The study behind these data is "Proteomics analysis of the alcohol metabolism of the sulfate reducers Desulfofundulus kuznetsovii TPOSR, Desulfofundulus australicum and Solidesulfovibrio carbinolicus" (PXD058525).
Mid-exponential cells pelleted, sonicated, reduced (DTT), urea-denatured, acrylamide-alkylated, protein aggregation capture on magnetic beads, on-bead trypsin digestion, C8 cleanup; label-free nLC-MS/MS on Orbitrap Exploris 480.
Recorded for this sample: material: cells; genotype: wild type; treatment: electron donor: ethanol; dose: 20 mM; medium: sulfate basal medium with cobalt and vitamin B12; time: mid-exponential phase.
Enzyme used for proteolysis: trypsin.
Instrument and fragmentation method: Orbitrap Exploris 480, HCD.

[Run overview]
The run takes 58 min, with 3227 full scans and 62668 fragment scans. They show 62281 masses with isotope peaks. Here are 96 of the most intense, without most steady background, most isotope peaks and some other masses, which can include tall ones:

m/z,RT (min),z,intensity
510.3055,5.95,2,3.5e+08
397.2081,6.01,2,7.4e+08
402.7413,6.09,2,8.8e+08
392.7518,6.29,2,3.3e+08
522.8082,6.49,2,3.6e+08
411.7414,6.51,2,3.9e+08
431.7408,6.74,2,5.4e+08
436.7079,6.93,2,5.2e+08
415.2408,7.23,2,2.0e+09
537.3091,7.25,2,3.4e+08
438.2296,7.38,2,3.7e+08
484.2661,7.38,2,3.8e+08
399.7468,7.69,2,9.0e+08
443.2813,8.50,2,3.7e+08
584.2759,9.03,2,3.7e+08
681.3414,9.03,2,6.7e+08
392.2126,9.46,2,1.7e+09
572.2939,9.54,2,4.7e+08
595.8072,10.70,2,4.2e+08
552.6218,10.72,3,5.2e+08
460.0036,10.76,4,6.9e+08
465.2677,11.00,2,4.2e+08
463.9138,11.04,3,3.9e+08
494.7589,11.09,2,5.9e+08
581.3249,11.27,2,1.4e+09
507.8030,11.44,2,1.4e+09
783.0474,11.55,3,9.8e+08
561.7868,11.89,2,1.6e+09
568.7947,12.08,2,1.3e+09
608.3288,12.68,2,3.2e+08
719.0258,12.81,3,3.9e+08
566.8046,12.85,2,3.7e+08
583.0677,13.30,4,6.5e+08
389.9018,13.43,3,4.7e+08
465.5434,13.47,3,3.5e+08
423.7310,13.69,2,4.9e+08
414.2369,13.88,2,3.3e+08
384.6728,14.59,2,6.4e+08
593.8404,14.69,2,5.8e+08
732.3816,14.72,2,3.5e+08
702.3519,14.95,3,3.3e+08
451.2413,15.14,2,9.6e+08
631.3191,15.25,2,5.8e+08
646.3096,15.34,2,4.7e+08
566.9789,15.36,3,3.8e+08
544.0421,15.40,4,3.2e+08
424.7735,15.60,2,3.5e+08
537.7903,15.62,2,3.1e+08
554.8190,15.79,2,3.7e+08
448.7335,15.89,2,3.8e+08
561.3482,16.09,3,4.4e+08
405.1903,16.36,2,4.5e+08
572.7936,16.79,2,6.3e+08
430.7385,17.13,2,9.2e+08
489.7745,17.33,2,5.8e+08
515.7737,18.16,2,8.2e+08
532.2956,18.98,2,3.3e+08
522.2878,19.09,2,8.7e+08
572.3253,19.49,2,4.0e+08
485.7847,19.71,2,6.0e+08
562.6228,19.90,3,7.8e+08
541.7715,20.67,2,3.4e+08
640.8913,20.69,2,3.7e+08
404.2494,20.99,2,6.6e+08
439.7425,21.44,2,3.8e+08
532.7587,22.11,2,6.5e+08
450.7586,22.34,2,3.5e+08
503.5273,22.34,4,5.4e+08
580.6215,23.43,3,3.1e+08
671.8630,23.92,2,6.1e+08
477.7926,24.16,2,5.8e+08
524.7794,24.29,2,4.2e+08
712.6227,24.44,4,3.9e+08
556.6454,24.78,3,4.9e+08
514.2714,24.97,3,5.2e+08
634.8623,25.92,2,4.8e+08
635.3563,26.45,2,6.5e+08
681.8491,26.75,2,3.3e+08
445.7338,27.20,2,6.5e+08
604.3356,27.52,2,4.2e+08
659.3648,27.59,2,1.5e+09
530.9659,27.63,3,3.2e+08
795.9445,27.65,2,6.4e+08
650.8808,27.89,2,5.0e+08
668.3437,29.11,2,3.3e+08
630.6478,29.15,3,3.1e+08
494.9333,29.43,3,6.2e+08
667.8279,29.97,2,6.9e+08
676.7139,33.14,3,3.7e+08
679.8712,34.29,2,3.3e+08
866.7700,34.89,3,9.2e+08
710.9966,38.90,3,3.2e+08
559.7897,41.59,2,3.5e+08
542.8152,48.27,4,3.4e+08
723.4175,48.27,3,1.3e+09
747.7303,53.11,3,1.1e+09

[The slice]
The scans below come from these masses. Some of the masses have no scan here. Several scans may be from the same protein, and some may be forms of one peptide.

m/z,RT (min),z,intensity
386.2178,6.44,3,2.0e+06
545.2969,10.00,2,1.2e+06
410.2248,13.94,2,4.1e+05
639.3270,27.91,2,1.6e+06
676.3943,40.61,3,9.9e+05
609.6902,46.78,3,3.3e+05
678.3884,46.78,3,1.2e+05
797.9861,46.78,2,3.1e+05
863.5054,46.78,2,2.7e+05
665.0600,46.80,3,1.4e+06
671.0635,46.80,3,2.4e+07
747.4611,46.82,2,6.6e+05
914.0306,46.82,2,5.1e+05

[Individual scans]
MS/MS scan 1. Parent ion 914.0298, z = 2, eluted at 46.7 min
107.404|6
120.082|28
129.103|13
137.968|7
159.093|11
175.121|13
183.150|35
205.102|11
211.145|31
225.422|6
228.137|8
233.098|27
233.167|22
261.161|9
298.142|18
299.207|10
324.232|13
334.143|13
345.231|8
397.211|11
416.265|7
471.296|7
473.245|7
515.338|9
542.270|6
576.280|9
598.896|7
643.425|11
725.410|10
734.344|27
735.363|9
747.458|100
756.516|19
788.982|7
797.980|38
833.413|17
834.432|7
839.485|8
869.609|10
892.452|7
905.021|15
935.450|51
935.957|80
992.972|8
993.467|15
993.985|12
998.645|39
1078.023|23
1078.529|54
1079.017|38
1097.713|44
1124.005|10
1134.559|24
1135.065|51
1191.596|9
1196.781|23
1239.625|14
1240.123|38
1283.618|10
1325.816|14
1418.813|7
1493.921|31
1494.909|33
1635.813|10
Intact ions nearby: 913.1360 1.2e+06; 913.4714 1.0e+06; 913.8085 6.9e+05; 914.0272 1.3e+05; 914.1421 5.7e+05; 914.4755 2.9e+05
Ions assigned: 175.12 y1 +R | 345.23 y3 +GL | 416.27 y4 +A | 515.34 y5 +V | 643.43 y6 +K | 756.52 y7 +I | 869.61 y8 +I | 998.65 y9 +E | 1097.71 y10 +V | 1196.78 y11 +V | 598.90 y11 2+ | 1325.82 y12 +E | 1493.92 y14 +PA | 747.46 y14 2+ | 797.98 y15 2+ +T | 233.10 b2 +TM | 334.14 b3 +T | 788.98 y15-H2O 2+ | 205.10 a2 | 905.02 parent-H2O 2+ | 228.14 int VAG | 298.14 int PAE | 397.21 int PAEV
Ranked matches:
  TMTPAEVVEIIKVAGLR (firm, 99%)

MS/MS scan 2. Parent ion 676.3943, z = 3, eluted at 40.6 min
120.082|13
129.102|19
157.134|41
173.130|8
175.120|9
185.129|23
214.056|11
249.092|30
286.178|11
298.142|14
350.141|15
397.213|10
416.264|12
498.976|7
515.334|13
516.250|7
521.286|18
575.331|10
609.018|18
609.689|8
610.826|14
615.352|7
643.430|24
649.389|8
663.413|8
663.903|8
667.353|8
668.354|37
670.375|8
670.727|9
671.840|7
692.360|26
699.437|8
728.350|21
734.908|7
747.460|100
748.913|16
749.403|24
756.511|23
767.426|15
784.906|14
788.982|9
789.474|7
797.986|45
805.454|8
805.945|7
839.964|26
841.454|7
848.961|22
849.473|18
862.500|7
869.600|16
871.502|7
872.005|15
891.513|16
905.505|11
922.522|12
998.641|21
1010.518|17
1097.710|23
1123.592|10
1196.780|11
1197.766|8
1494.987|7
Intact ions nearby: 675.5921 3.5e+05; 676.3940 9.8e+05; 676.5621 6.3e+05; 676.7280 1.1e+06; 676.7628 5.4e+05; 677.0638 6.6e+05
Compared with scan 1, this peptide measures about 200.12 Da heavier. Recurring here: that scan's y6, y7, y8, y9, y10, y11, y14 2+ and y15 2+.
Ions assigned: 175.12 y1 +R | 416.26 y4 +AGL | 515.33 y5 +V | 643.43 y6 +K | 756.51 y7 +I | 869.60 y8 +I | 998.64 y9 +E | 1097.71 y10 +V | 1196.78 y11 +V | 663.41 y12 2+ +E | 747.46 y14 2+ +PA | 797.99 y15 2+ +T | 871.50 y16 2+ +M[Oxidation] | 185.13 b2 +AL | 286.18 b3 +T | 788.98 y15-H2O 2+ | 789.47 y15-NH3 2+ | 862.50 y16-H2O 2+ | 516.25 b5-H2O | 157.13 a2 | 249.09 int TM[Oxidation] | 298.14 int PAE | 350.14 int TM[Oxidation]T | 397.21 int PAEV | 872.01 y16 2+ isotope
Ranked matches:
  ALTM[Oxidation]TPAEVVEIIKVAGLR (firm, 99%)

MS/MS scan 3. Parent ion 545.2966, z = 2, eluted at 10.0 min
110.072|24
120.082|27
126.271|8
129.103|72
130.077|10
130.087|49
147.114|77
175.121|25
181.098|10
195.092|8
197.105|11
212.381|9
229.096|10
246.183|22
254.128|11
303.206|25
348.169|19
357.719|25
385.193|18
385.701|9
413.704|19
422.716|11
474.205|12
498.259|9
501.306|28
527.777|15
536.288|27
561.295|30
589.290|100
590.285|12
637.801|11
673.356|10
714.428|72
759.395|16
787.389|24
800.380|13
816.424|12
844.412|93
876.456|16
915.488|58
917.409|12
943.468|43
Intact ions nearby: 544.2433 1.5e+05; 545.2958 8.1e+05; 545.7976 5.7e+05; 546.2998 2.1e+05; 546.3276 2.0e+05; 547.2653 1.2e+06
Ions assigned: 147.11 y1 +K | 246.18 y2 +V | 303.21 y3 +G | 501.31 y5 +PT | 876.46 y10 | 385.19 b5 | 589.29 b7 +GF | 787.39 b9 +PT | 844.41 b10 +G | 422.72 b10 2+ | 943.47 b11 +V | 129.10 y1-H2O | 130.09 y1-NH3 | 197.11 b2-NH3 | 254.13 b3-NH3 | 413.70 b10-H2O 2+ | 561.30 a7 | 759.40 a9 | 915.49 a11 | 536.29 parent-H2O 2+ | 229.10 int GGGG | 120.08 imm(F)
Ranked matches:
  GRGGGGFPTGVK (firm, 99%)

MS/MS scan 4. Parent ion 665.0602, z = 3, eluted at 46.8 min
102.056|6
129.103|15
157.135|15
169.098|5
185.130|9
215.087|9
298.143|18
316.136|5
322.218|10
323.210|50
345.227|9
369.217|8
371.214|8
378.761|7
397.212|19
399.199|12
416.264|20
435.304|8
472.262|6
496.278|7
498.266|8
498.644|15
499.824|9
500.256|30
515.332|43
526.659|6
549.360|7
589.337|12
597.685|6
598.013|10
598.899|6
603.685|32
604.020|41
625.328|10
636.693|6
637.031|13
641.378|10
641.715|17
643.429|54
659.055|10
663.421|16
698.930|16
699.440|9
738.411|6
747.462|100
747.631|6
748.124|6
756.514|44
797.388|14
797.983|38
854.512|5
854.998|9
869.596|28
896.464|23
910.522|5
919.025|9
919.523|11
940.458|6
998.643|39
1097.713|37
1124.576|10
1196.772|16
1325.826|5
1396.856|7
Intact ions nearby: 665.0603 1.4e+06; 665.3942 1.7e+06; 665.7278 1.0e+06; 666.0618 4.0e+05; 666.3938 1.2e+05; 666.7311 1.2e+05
Against scan 2, the neutral mass is about 34.00 Da lighter. The peaks in common include scan 2's y7, y8, y9, y10, y11, y12 2+, y14 2+ and y15 2+.
Ions assigned: 345.23 y3 +GLR | 416.26 y4 +A | 515.33 y5 +V | 643.43 y6 +K | 322.22 y6 2+ | 756.51 y7 +I | 378.76 y7 2+ | 869.60 y8 +I | 435.30 y8 2+ | 998.64 y9 +E | 499.82 y9 2+ | 1097.71 y10 +V | 549.36 y10 2+ | 1196.77 y11 +V | 598.90 y11 2+ | 1325.83 y12 +E | 663.42 y12 2+ | 1396.86 y13 +A | 698.93 y13 2+ | 747.46 y14 2+ +P | 797.98 y15 2+ +T | 603.69 y17 3+ +T[Dehydrated]M | 641.38 y18 3+ +L | 185.13 b2 +AL | 500.26 b5 +T[Dehydrated]MT | 797.39 b8 +PAE | 896.46 b9 +V | 1124.58 b11 +VE | 854.51 y16-H2O 2+ | 855.00 y16-NH3 2+ | 157.14 a2 | 472.26 a5 | 659.06 parent-H2O 3+ | 169.10 int PA | 215.09 int T[Dehydrated]M | 298.14 int PAE | 316.14 int T[Dehydrated]MT | 397.21 int PAEV | 496.28 int PAEVV | 102.06 imm(E) | 604.02 y17 3+ isotope | 641.72 y18 3+ isotope
Ranked matches:
  ALT[Dehydrated]MTPAEVVEIIKVAGLR (fair, 75%)

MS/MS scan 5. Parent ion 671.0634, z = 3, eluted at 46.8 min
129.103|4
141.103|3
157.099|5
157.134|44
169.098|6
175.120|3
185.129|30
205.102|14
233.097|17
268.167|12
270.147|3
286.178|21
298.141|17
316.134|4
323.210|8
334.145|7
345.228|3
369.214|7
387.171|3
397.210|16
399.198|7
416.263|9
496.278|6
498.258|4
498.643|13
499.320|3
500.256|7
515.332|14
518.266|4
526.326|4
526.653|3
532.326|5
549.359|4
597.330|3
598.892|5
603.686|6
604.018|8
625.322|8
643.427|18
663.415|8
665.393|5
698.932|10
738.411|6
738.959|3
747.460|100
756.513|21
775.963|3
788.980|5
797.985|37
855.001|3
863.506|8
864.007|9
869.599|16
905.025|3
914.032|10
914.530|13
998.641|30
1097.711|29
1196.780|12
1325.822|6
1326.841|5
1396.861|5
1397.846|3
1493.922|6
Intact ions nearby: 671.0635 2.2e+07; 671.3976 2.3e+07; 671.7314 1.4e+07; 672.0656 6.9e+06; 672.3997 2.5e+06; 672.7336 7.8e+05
Against scan 2, the neutral mass is about 15.99 Da lighter. Shared peaks include scan 2's y7, y8, y9, y10, y11, y12 2+, y14 2+ and y15 2+. Moved by the same mass, divided by the ion's charge: that scan's y16 2+ to 863.51.
Ions assigned: 175.12 y1 +R | 345.23 y3 +GL | 416.26 y4 +A | 515.33 y5 +V | 643.43 y6 +K | 756.51 y7 +I | 869.60 y8 +I | 998.64 y9 +E | 1097.71 y10 +V | 549.36 y10 2+ | 1196.78 y11 +V | 598.89 y11 2+ | 1325.82 y12 +E | 663.42 y12 2+ | 1396.86 y13 +A | 698.93 y13 2+ | 1493.92 y14 +P | 747.46 y14 2+ | 797.99 y15 2+ +T | 863.51 y16 2+ +M | 914.03 y17 2+ +T | 185.13 b2 +AL | 286.18 b3 +T | 518.27 b5 +MT | 788.98 y15-H2O 2+ | 905.03 y17-H2O 2+ | 268.17 b3-H2O | 500.26 b5-H2O | 157.13 a2 | 665.39 parent-NH3 3+ | 141.10 int PA-CO | 169.10 int PA | 205.10 int TM-CO | 233.10 int TM | 270.15 int TPA | 298.14 int PAE | 316.13 int TMT-H2O | 334.15 int TMT | 397.21 int PAEV | 496.28 int PAEVV | 625.32 int PAEVVE | 864.01 y16 2+ isotope | 914.53 y17 2+ isotope
Ranked matches:
  ALTMTPAEVVEIIKVAGLR (firm, 99%)

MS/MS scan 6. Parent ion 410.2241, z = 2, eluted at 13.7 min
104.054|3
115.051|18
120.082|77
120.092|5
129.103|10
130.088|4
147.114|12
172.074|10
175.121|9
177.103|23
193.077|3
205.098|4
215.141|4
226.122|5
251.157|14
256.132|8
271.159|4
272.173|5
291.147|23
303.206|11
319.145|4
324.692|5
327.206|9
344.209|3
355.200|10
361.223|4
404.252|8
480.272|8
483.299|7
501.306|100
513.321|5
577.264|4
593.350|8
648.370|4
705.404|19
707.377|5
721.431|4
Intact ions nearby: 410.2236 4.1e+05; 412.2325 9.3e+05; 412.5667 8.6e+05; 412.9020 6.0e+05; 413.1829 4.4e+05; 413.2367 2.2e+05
Against scan 3, this peptide measures about 270.14 Da lighter. Recurring here: scan 3's y1, y3 and y5. Shifted by that mass: that scan's b5 to 115.05 (b2 here), b7 to 319.15 (b4 here).
Ions assigned: 147.11 y1 +K | 303.21 y3 +GV | 404.25 y4 +T | 501.31 y5 +P | 251.16 y5 2+ | 648.37 y6 +F | 324.69 y6 2+ | 705.40 y7 +G | 115.05 b2 +GG | 172.07 b3 +G | 319.15 b4 +F | 129.10 y1-H2O | 130.09 y1-NH3 | 483.30 y5-H2O | 291.15 a4 | 177.10 int GF-CO | 205.10 int GF | 256.13 int PTG | 355.20 int PTGV | 120.08 imm(F)
Ranked matches:
  GGGFPTGVK (firm, 99%)

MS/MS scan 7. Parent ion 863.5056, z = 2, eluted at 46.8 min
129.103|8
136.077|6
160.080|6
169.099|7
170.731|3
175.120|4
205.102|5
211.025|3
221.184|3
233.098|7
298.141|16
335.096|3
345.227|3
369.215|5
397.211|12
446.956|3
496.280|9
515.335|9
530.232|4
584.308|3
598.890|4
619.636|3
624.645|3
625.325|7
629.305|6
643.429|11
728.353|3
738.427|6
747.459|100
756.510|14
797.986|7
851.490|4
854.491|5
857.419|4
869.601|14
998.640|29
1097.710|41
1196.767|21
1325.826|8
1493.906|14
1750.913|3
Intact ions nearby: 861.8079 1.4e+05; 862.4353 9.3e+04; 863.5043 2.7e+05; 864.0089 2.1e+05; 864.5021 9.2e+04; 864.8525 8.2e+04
Relative to scan 1, this peptide measures about 101.05 Da lighter. The peaks in common include that scan's y9, y10, y11, y11 2+, y12, y14, y14 2+ and y15 2+. Moved by the same mass: that scan's b3 to 233.10 (b2 here).
Ions assigned: 175.12 y1 +R | 345.23 y3 +GL | 515.34 y5 +VA | 643.43 y6 +K | 756.51 y7 +I | 869.60 y8 +I | 998.64 y9 +E | 1097.71 y10 +V | 1196.77 y11 +V | 598.89 y11 2+ | 1325.83 y12 +E | 1493.91 y14 +PA | 747.46 y14 2+ | 797.99 y15 2+ +T | 233.10 b2 +MT | 530.23 b5 +PAE | 629.31 b6 +V | 857.42 b8 +VE | 205.10 a2 | 854.49 parent-H2O 2+ | 169.10 int PA | 298.14 int PAE | 397.21 int PAEV | 496.28 int PAEVV | 625.33 int PAEVVE
Ranked matches:
  MTPAEVVEIIKVAGLR (firm, 99%)

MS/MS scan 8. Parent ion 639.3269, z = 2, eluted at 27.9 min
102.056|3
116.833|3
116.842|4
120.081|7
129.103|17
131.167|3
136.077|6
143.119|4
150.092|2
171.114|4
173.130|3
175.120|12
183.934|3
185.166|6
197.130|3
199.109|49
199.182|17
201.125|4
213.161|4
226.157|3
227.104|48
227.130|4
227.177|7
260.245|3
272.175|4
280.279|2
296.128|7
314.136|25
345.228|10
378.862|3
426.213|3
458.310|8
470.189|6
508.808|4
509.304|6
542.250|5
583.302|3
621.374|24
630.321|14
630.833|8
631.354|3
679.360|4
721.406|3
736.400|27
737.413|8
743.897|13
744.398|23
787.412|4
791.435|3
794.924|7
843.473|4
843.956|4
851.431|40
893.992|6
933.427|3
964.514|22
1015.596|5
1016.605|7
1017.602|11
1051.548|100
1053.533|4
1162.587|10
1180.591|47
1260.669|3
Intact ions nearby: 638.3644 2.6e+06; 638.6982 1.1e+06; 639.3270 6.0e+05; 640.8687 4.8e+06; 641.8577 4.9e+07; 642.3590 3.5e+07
Ions assigned: 175.12 y1 +R | 345.23 y3 +AV | 458.31 y4 +I | 621.37 y5 +Y | 736.40 y6 +D | 851.43 y7 +D | 426.21 y7 2+ | 964.51 y8 +L | 1051.55 y9 +S | 1180.59 y10 +E | 227.10 b2 +PE | 314.14 b3 +S | 542.25 b5 +LD | 933.43 b8 +DYI | 1162.59 y10-H2O | 296.13 b3-H2O | 199.11 a2 | 630.32 parent-H2O 2+ | 143.12 int AV-CO | 171.11 int AV | 173.13 int SL-CO | 201.13 int SL | 102.06 imm(E) | 136.08 imm(Y)
Ranked matches:
  PESLDDYIAVR (firm, 99%)

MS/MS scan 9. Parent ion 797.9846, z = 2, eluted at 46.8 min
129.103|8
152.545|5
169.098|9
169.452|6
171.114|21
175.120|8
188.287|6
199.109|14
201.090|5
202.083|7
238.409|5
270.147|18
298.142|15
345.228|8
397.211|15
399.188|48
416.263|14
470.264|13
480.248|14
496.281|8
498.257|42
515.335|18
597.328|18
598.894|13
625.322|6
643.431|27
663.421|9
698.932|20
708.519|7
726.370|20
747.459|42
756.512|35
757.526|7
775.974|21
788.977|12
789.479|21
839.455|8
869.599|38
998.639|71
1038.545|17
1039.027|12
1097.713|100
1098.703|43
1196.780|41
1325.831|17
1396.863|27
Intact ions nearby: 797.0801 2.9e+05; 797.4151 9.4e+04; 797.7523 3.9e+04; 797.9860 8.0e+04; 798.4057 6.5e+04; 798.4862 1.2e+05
Compared with scan 7, the neutral mass is about 131.04 Da lighter. The two peak together, so the shorter may have broken off the longer in the ion source. Shared peaks include that scan's y7, y8, y9, y10, y11, y11 2+, y12 and y14 2+. Moved by the same mass: that scan's b5 to 399.19 (b4 here), b6 to 498.26 (b5 here), b8 to 726.37 (b7 here).
Ions assigned: 175.12 y1 +R | 345.23 y3 +GL | 416.26 y4 +A | 515.34 y5 +V | 643.43 y6 +K | 756.51 y7 +I | 869.60 y8 +I | 998.64 y9 +E | 1097.71 y10 +V | 1196.78 y11 +V | 598.89 y11 2+ | 1325.83 y12 +E | 663.42 y12 2+ | 1396.86 y13 +A | 698.93 y13 2+ | 747.46 y14 2+ +P | 199.11 b2 +TP | 270.15 b3 +A | 399.19 b4 +E | 498.26 b5 +V | 597.33 b6 +V | 726.37 b7 +E | 839.46 b8 +I | 480.25 b5-H2O | 171.11 a2 | 470.26 a5 | 788.98 parent-H2O 2+ | 789.48 parent-NH3 2+ | 169.10 int PA | 201.09 int AE | 298.14 int PAE | 397.21 int PAEV | 496.28 int PAEVV | 625.32 int PAEVVE
Ranked matches:
  TPAEVVEIIKVAGLR (firm, 99%)

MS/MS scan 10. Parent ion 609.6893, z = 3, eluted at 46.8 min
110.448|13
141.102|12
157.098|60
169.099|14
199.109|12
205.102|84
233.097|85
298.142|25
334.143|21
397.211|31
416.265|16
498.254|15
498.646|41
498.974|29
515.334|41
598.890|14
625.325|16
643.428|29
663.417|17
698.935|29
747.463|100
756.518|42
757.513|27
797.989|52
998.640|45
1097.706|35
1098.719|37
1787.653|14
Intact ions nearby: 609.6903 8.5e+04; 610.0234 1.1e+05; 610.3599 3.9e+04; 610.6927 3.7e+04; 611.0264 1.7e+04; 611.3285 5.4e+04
The same neutral mass as scan 1, at another charge and at about the same time. Shared peaks include that scan's y5, y6, y7, y9, y10, y11 2+, y14 2+ and y15 2+.
Ions assigned: 416.27 y4 | 515.33 y5 +V | 643.43 y6 +K | 756.52 y7 +I | 998.64 y9 +EI | 1097.71 y10 +V | 598.89 y11 2+ +V | 663.42 y12 2+ +E | 698.94 y13 2+ +A | 747.46 y14 2+ +P | 498.65 y14 3+ | 797.99 y15 2+ +T | 233.10 b2 +TM | 334.14 b3 +T | 205.10 a2 | 141.10 int PA-CO | 169.10 int PA | 199.11 int TP | 298.14 int PAE | 397.21 int PAEV | 625.33 int PAEVVE
Ranked matches:
  TMTPAEVVEIIKVAGLR (firm, 99%)

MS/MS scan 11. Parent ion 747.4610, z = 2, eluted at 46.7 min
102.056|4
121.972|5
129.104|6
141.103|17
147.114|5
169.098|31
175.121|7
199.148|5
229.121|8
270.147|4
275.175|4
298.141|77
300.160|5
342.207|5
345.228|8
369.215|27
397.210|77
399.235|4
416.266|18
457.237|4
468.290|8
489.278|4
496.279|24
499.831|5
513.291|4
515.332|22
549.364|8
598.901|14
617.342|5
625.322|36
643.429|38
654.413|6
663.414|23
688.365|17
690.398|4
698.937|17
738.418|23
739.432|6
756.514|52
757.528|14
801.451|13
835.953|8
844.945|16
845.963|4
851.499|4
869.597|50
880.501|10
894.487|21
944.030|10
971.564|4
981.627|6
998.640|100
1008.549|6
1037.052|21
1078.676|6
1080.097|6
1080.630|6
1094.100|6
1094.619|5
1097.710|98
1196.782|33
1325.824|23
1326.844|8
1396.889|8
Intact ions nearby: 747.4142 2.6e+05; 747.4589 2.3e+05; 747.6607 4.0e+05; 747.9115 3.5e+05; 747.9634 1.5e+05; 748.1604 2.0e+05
Against scan 9, the neutral mass is about 101.05 Da lighter. Shared peaks include that scan's y8, y9, y10, y11, y11 2+, y12, y12 2+ and y13 2+. Moved by the same mass: scan 9's b3 to 169.10 (b2 here), b4 to 298.14 (b3 here), b5 to 397.21 (b4 here), b6 to 496.28 (b5 here), b7 to 625.32 (b6 here).
Ions assigned: 175.12 y1 +R | 345.23 y3 +GL | 416.27 y4 +A | 515.33 y5 +V | 643.43 y6 +K | 756.51 y7 +I | 869.60 y8 +I | 998.64 y9 +E | 499.83 y9 2+ | 1097.71 y10 +V | 549.36 y10 2+ | 1196.78 y11 +V | 598.90 y11 2+ | 1325.82 y12 +E | 663.41 y12 2+ | 698.94 y13 2+ +A | 169.10 b2 +PA | 298.14 b3 +E | 397.21 b4 +V | 496.28 b5 +V | 625.32 b6 +E | 738.42 b7 +I | 851.50 b8 +I | 399.24 y4-NH3 | 981.63 y9-NH3 | 654.41 y12-H2O 2+ | 141.10 a2 | 270.15 a3 | 369.22 a4 | 229.12 int EV | 300.16 int AEV | 342.21 int VEI | 102.06 imm(E)
Ranked matches:
  PAEVVEIIKVAGLR (firm, 99%)

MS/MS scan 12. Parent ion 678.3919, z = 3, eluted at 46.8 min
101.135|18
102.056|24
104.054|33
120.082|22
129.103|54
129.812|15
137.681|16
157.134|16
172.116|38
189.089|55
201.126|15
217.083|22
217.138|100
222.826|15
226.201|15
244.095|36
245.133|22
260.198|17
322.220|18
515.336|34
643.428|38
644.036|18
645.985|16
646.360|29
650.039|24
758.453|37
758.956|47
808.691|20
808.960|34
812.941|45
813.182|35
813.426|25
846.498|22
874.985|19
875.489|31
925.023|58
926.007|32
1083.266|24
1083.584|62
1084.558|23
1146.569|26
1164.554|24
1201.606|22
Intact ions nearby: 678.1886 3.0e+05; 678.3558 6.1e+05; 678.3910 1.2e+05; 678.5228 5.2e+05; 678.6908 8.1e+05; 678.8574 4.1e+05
Ions assigned: 515.34 y5 | 643.43 y6 +K | 322.22 y6 2+ | 758.45 y14 2+ | 808.96 y15 2+ +T | 925.02 y17 2+ +TM | 1164.55 b11 | 1146.57 b11-H2O | 157.13 a2 | 102.06 imm(E) | 104.05 imm(M) | 758.96 y14 2+ isotope
Ranked matches:
  ALTMTPAEVVEIIKVAGLR with a sodium ion in place of a proton (+21.982 Da); the site is not settled (tentative, 40%)

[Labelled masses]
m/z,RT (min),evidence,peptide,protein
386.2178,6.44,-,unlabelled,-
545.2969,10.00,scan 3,GRGGGGFPTGVK,NADH-quinone oxidoreductase subunit F (A0A4P6HFD4)
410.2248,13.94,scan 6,GGGFPTGVK,NADH-quinone oxidoreductase subunit F (A0A4P6HFD4)
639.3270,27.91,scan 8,PESLDDYIAVR,NADH-quinone oxidoreductase subunit F (A0A4P6HFD4)
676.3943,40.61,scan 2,ALTM[Oxidation]TPAEVVEIIKVAGLR,NADH-quinone oxidoreductase subunit F (A0A4P6HFD4)
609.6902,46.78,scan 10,TMTPAEVVEIIKVAGLR,NADH-quinone oxidoreductase subunit F (A0A4P6HFD4)
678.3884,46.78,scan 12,"ALTMTPAEVVEIIKVAGLR, carrying a sodium ion in place of a proton (+21.982 Da) at an undetermined site (only a guess)","NADH-quinone oxidoreductase subunit F (A0A4P6HFD4), if the peptide is right"
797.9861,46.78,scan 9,TPAEVVEIIKVAGLR,NADH-quinone oxidoreductase subunit F (A0A4P6HFD4)
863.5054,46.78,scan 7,MTPAEVVEIIKVAGLR,NADH-quinone oxidoreductase subunit F (A0A4P6HFD4)
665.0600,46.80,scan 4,ALT[Dehydrated]MTPAEVVEIIKVAGLR (uncertain),"NADH-quinone oxidoreductase subunit F (A0A4P6HFD4), if the peptide is right"
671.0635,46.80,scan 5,ALTMTPAEVVEIIKVAGLR,NADH-quinone oxidoreductase subunit F (A0A4P6HFD4)
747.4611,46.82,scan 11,PAEVVEIIKVAGLR,NADH-quinone oxidoreductase subunit F (A0A4P6HFD4)
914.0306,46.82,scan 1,TMTPAEVVEIIKVAGLR,NADH-quinone oxidoreductase subunit F (A0A4P6HFD4)

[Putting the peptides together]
- Scans 1, 2, 3, 5, 6, 7, 8, 9, 10 and 11: 8 peptides of NADH-quinone oxidoreductase subunit F (C3Y92_00835, A0A4P6HFD4, Solidesulfovibrio carbinolicus). These scans cover residues 22-32 and 40-70 of its 490 residues. Scans 4 and 12 may belong here too.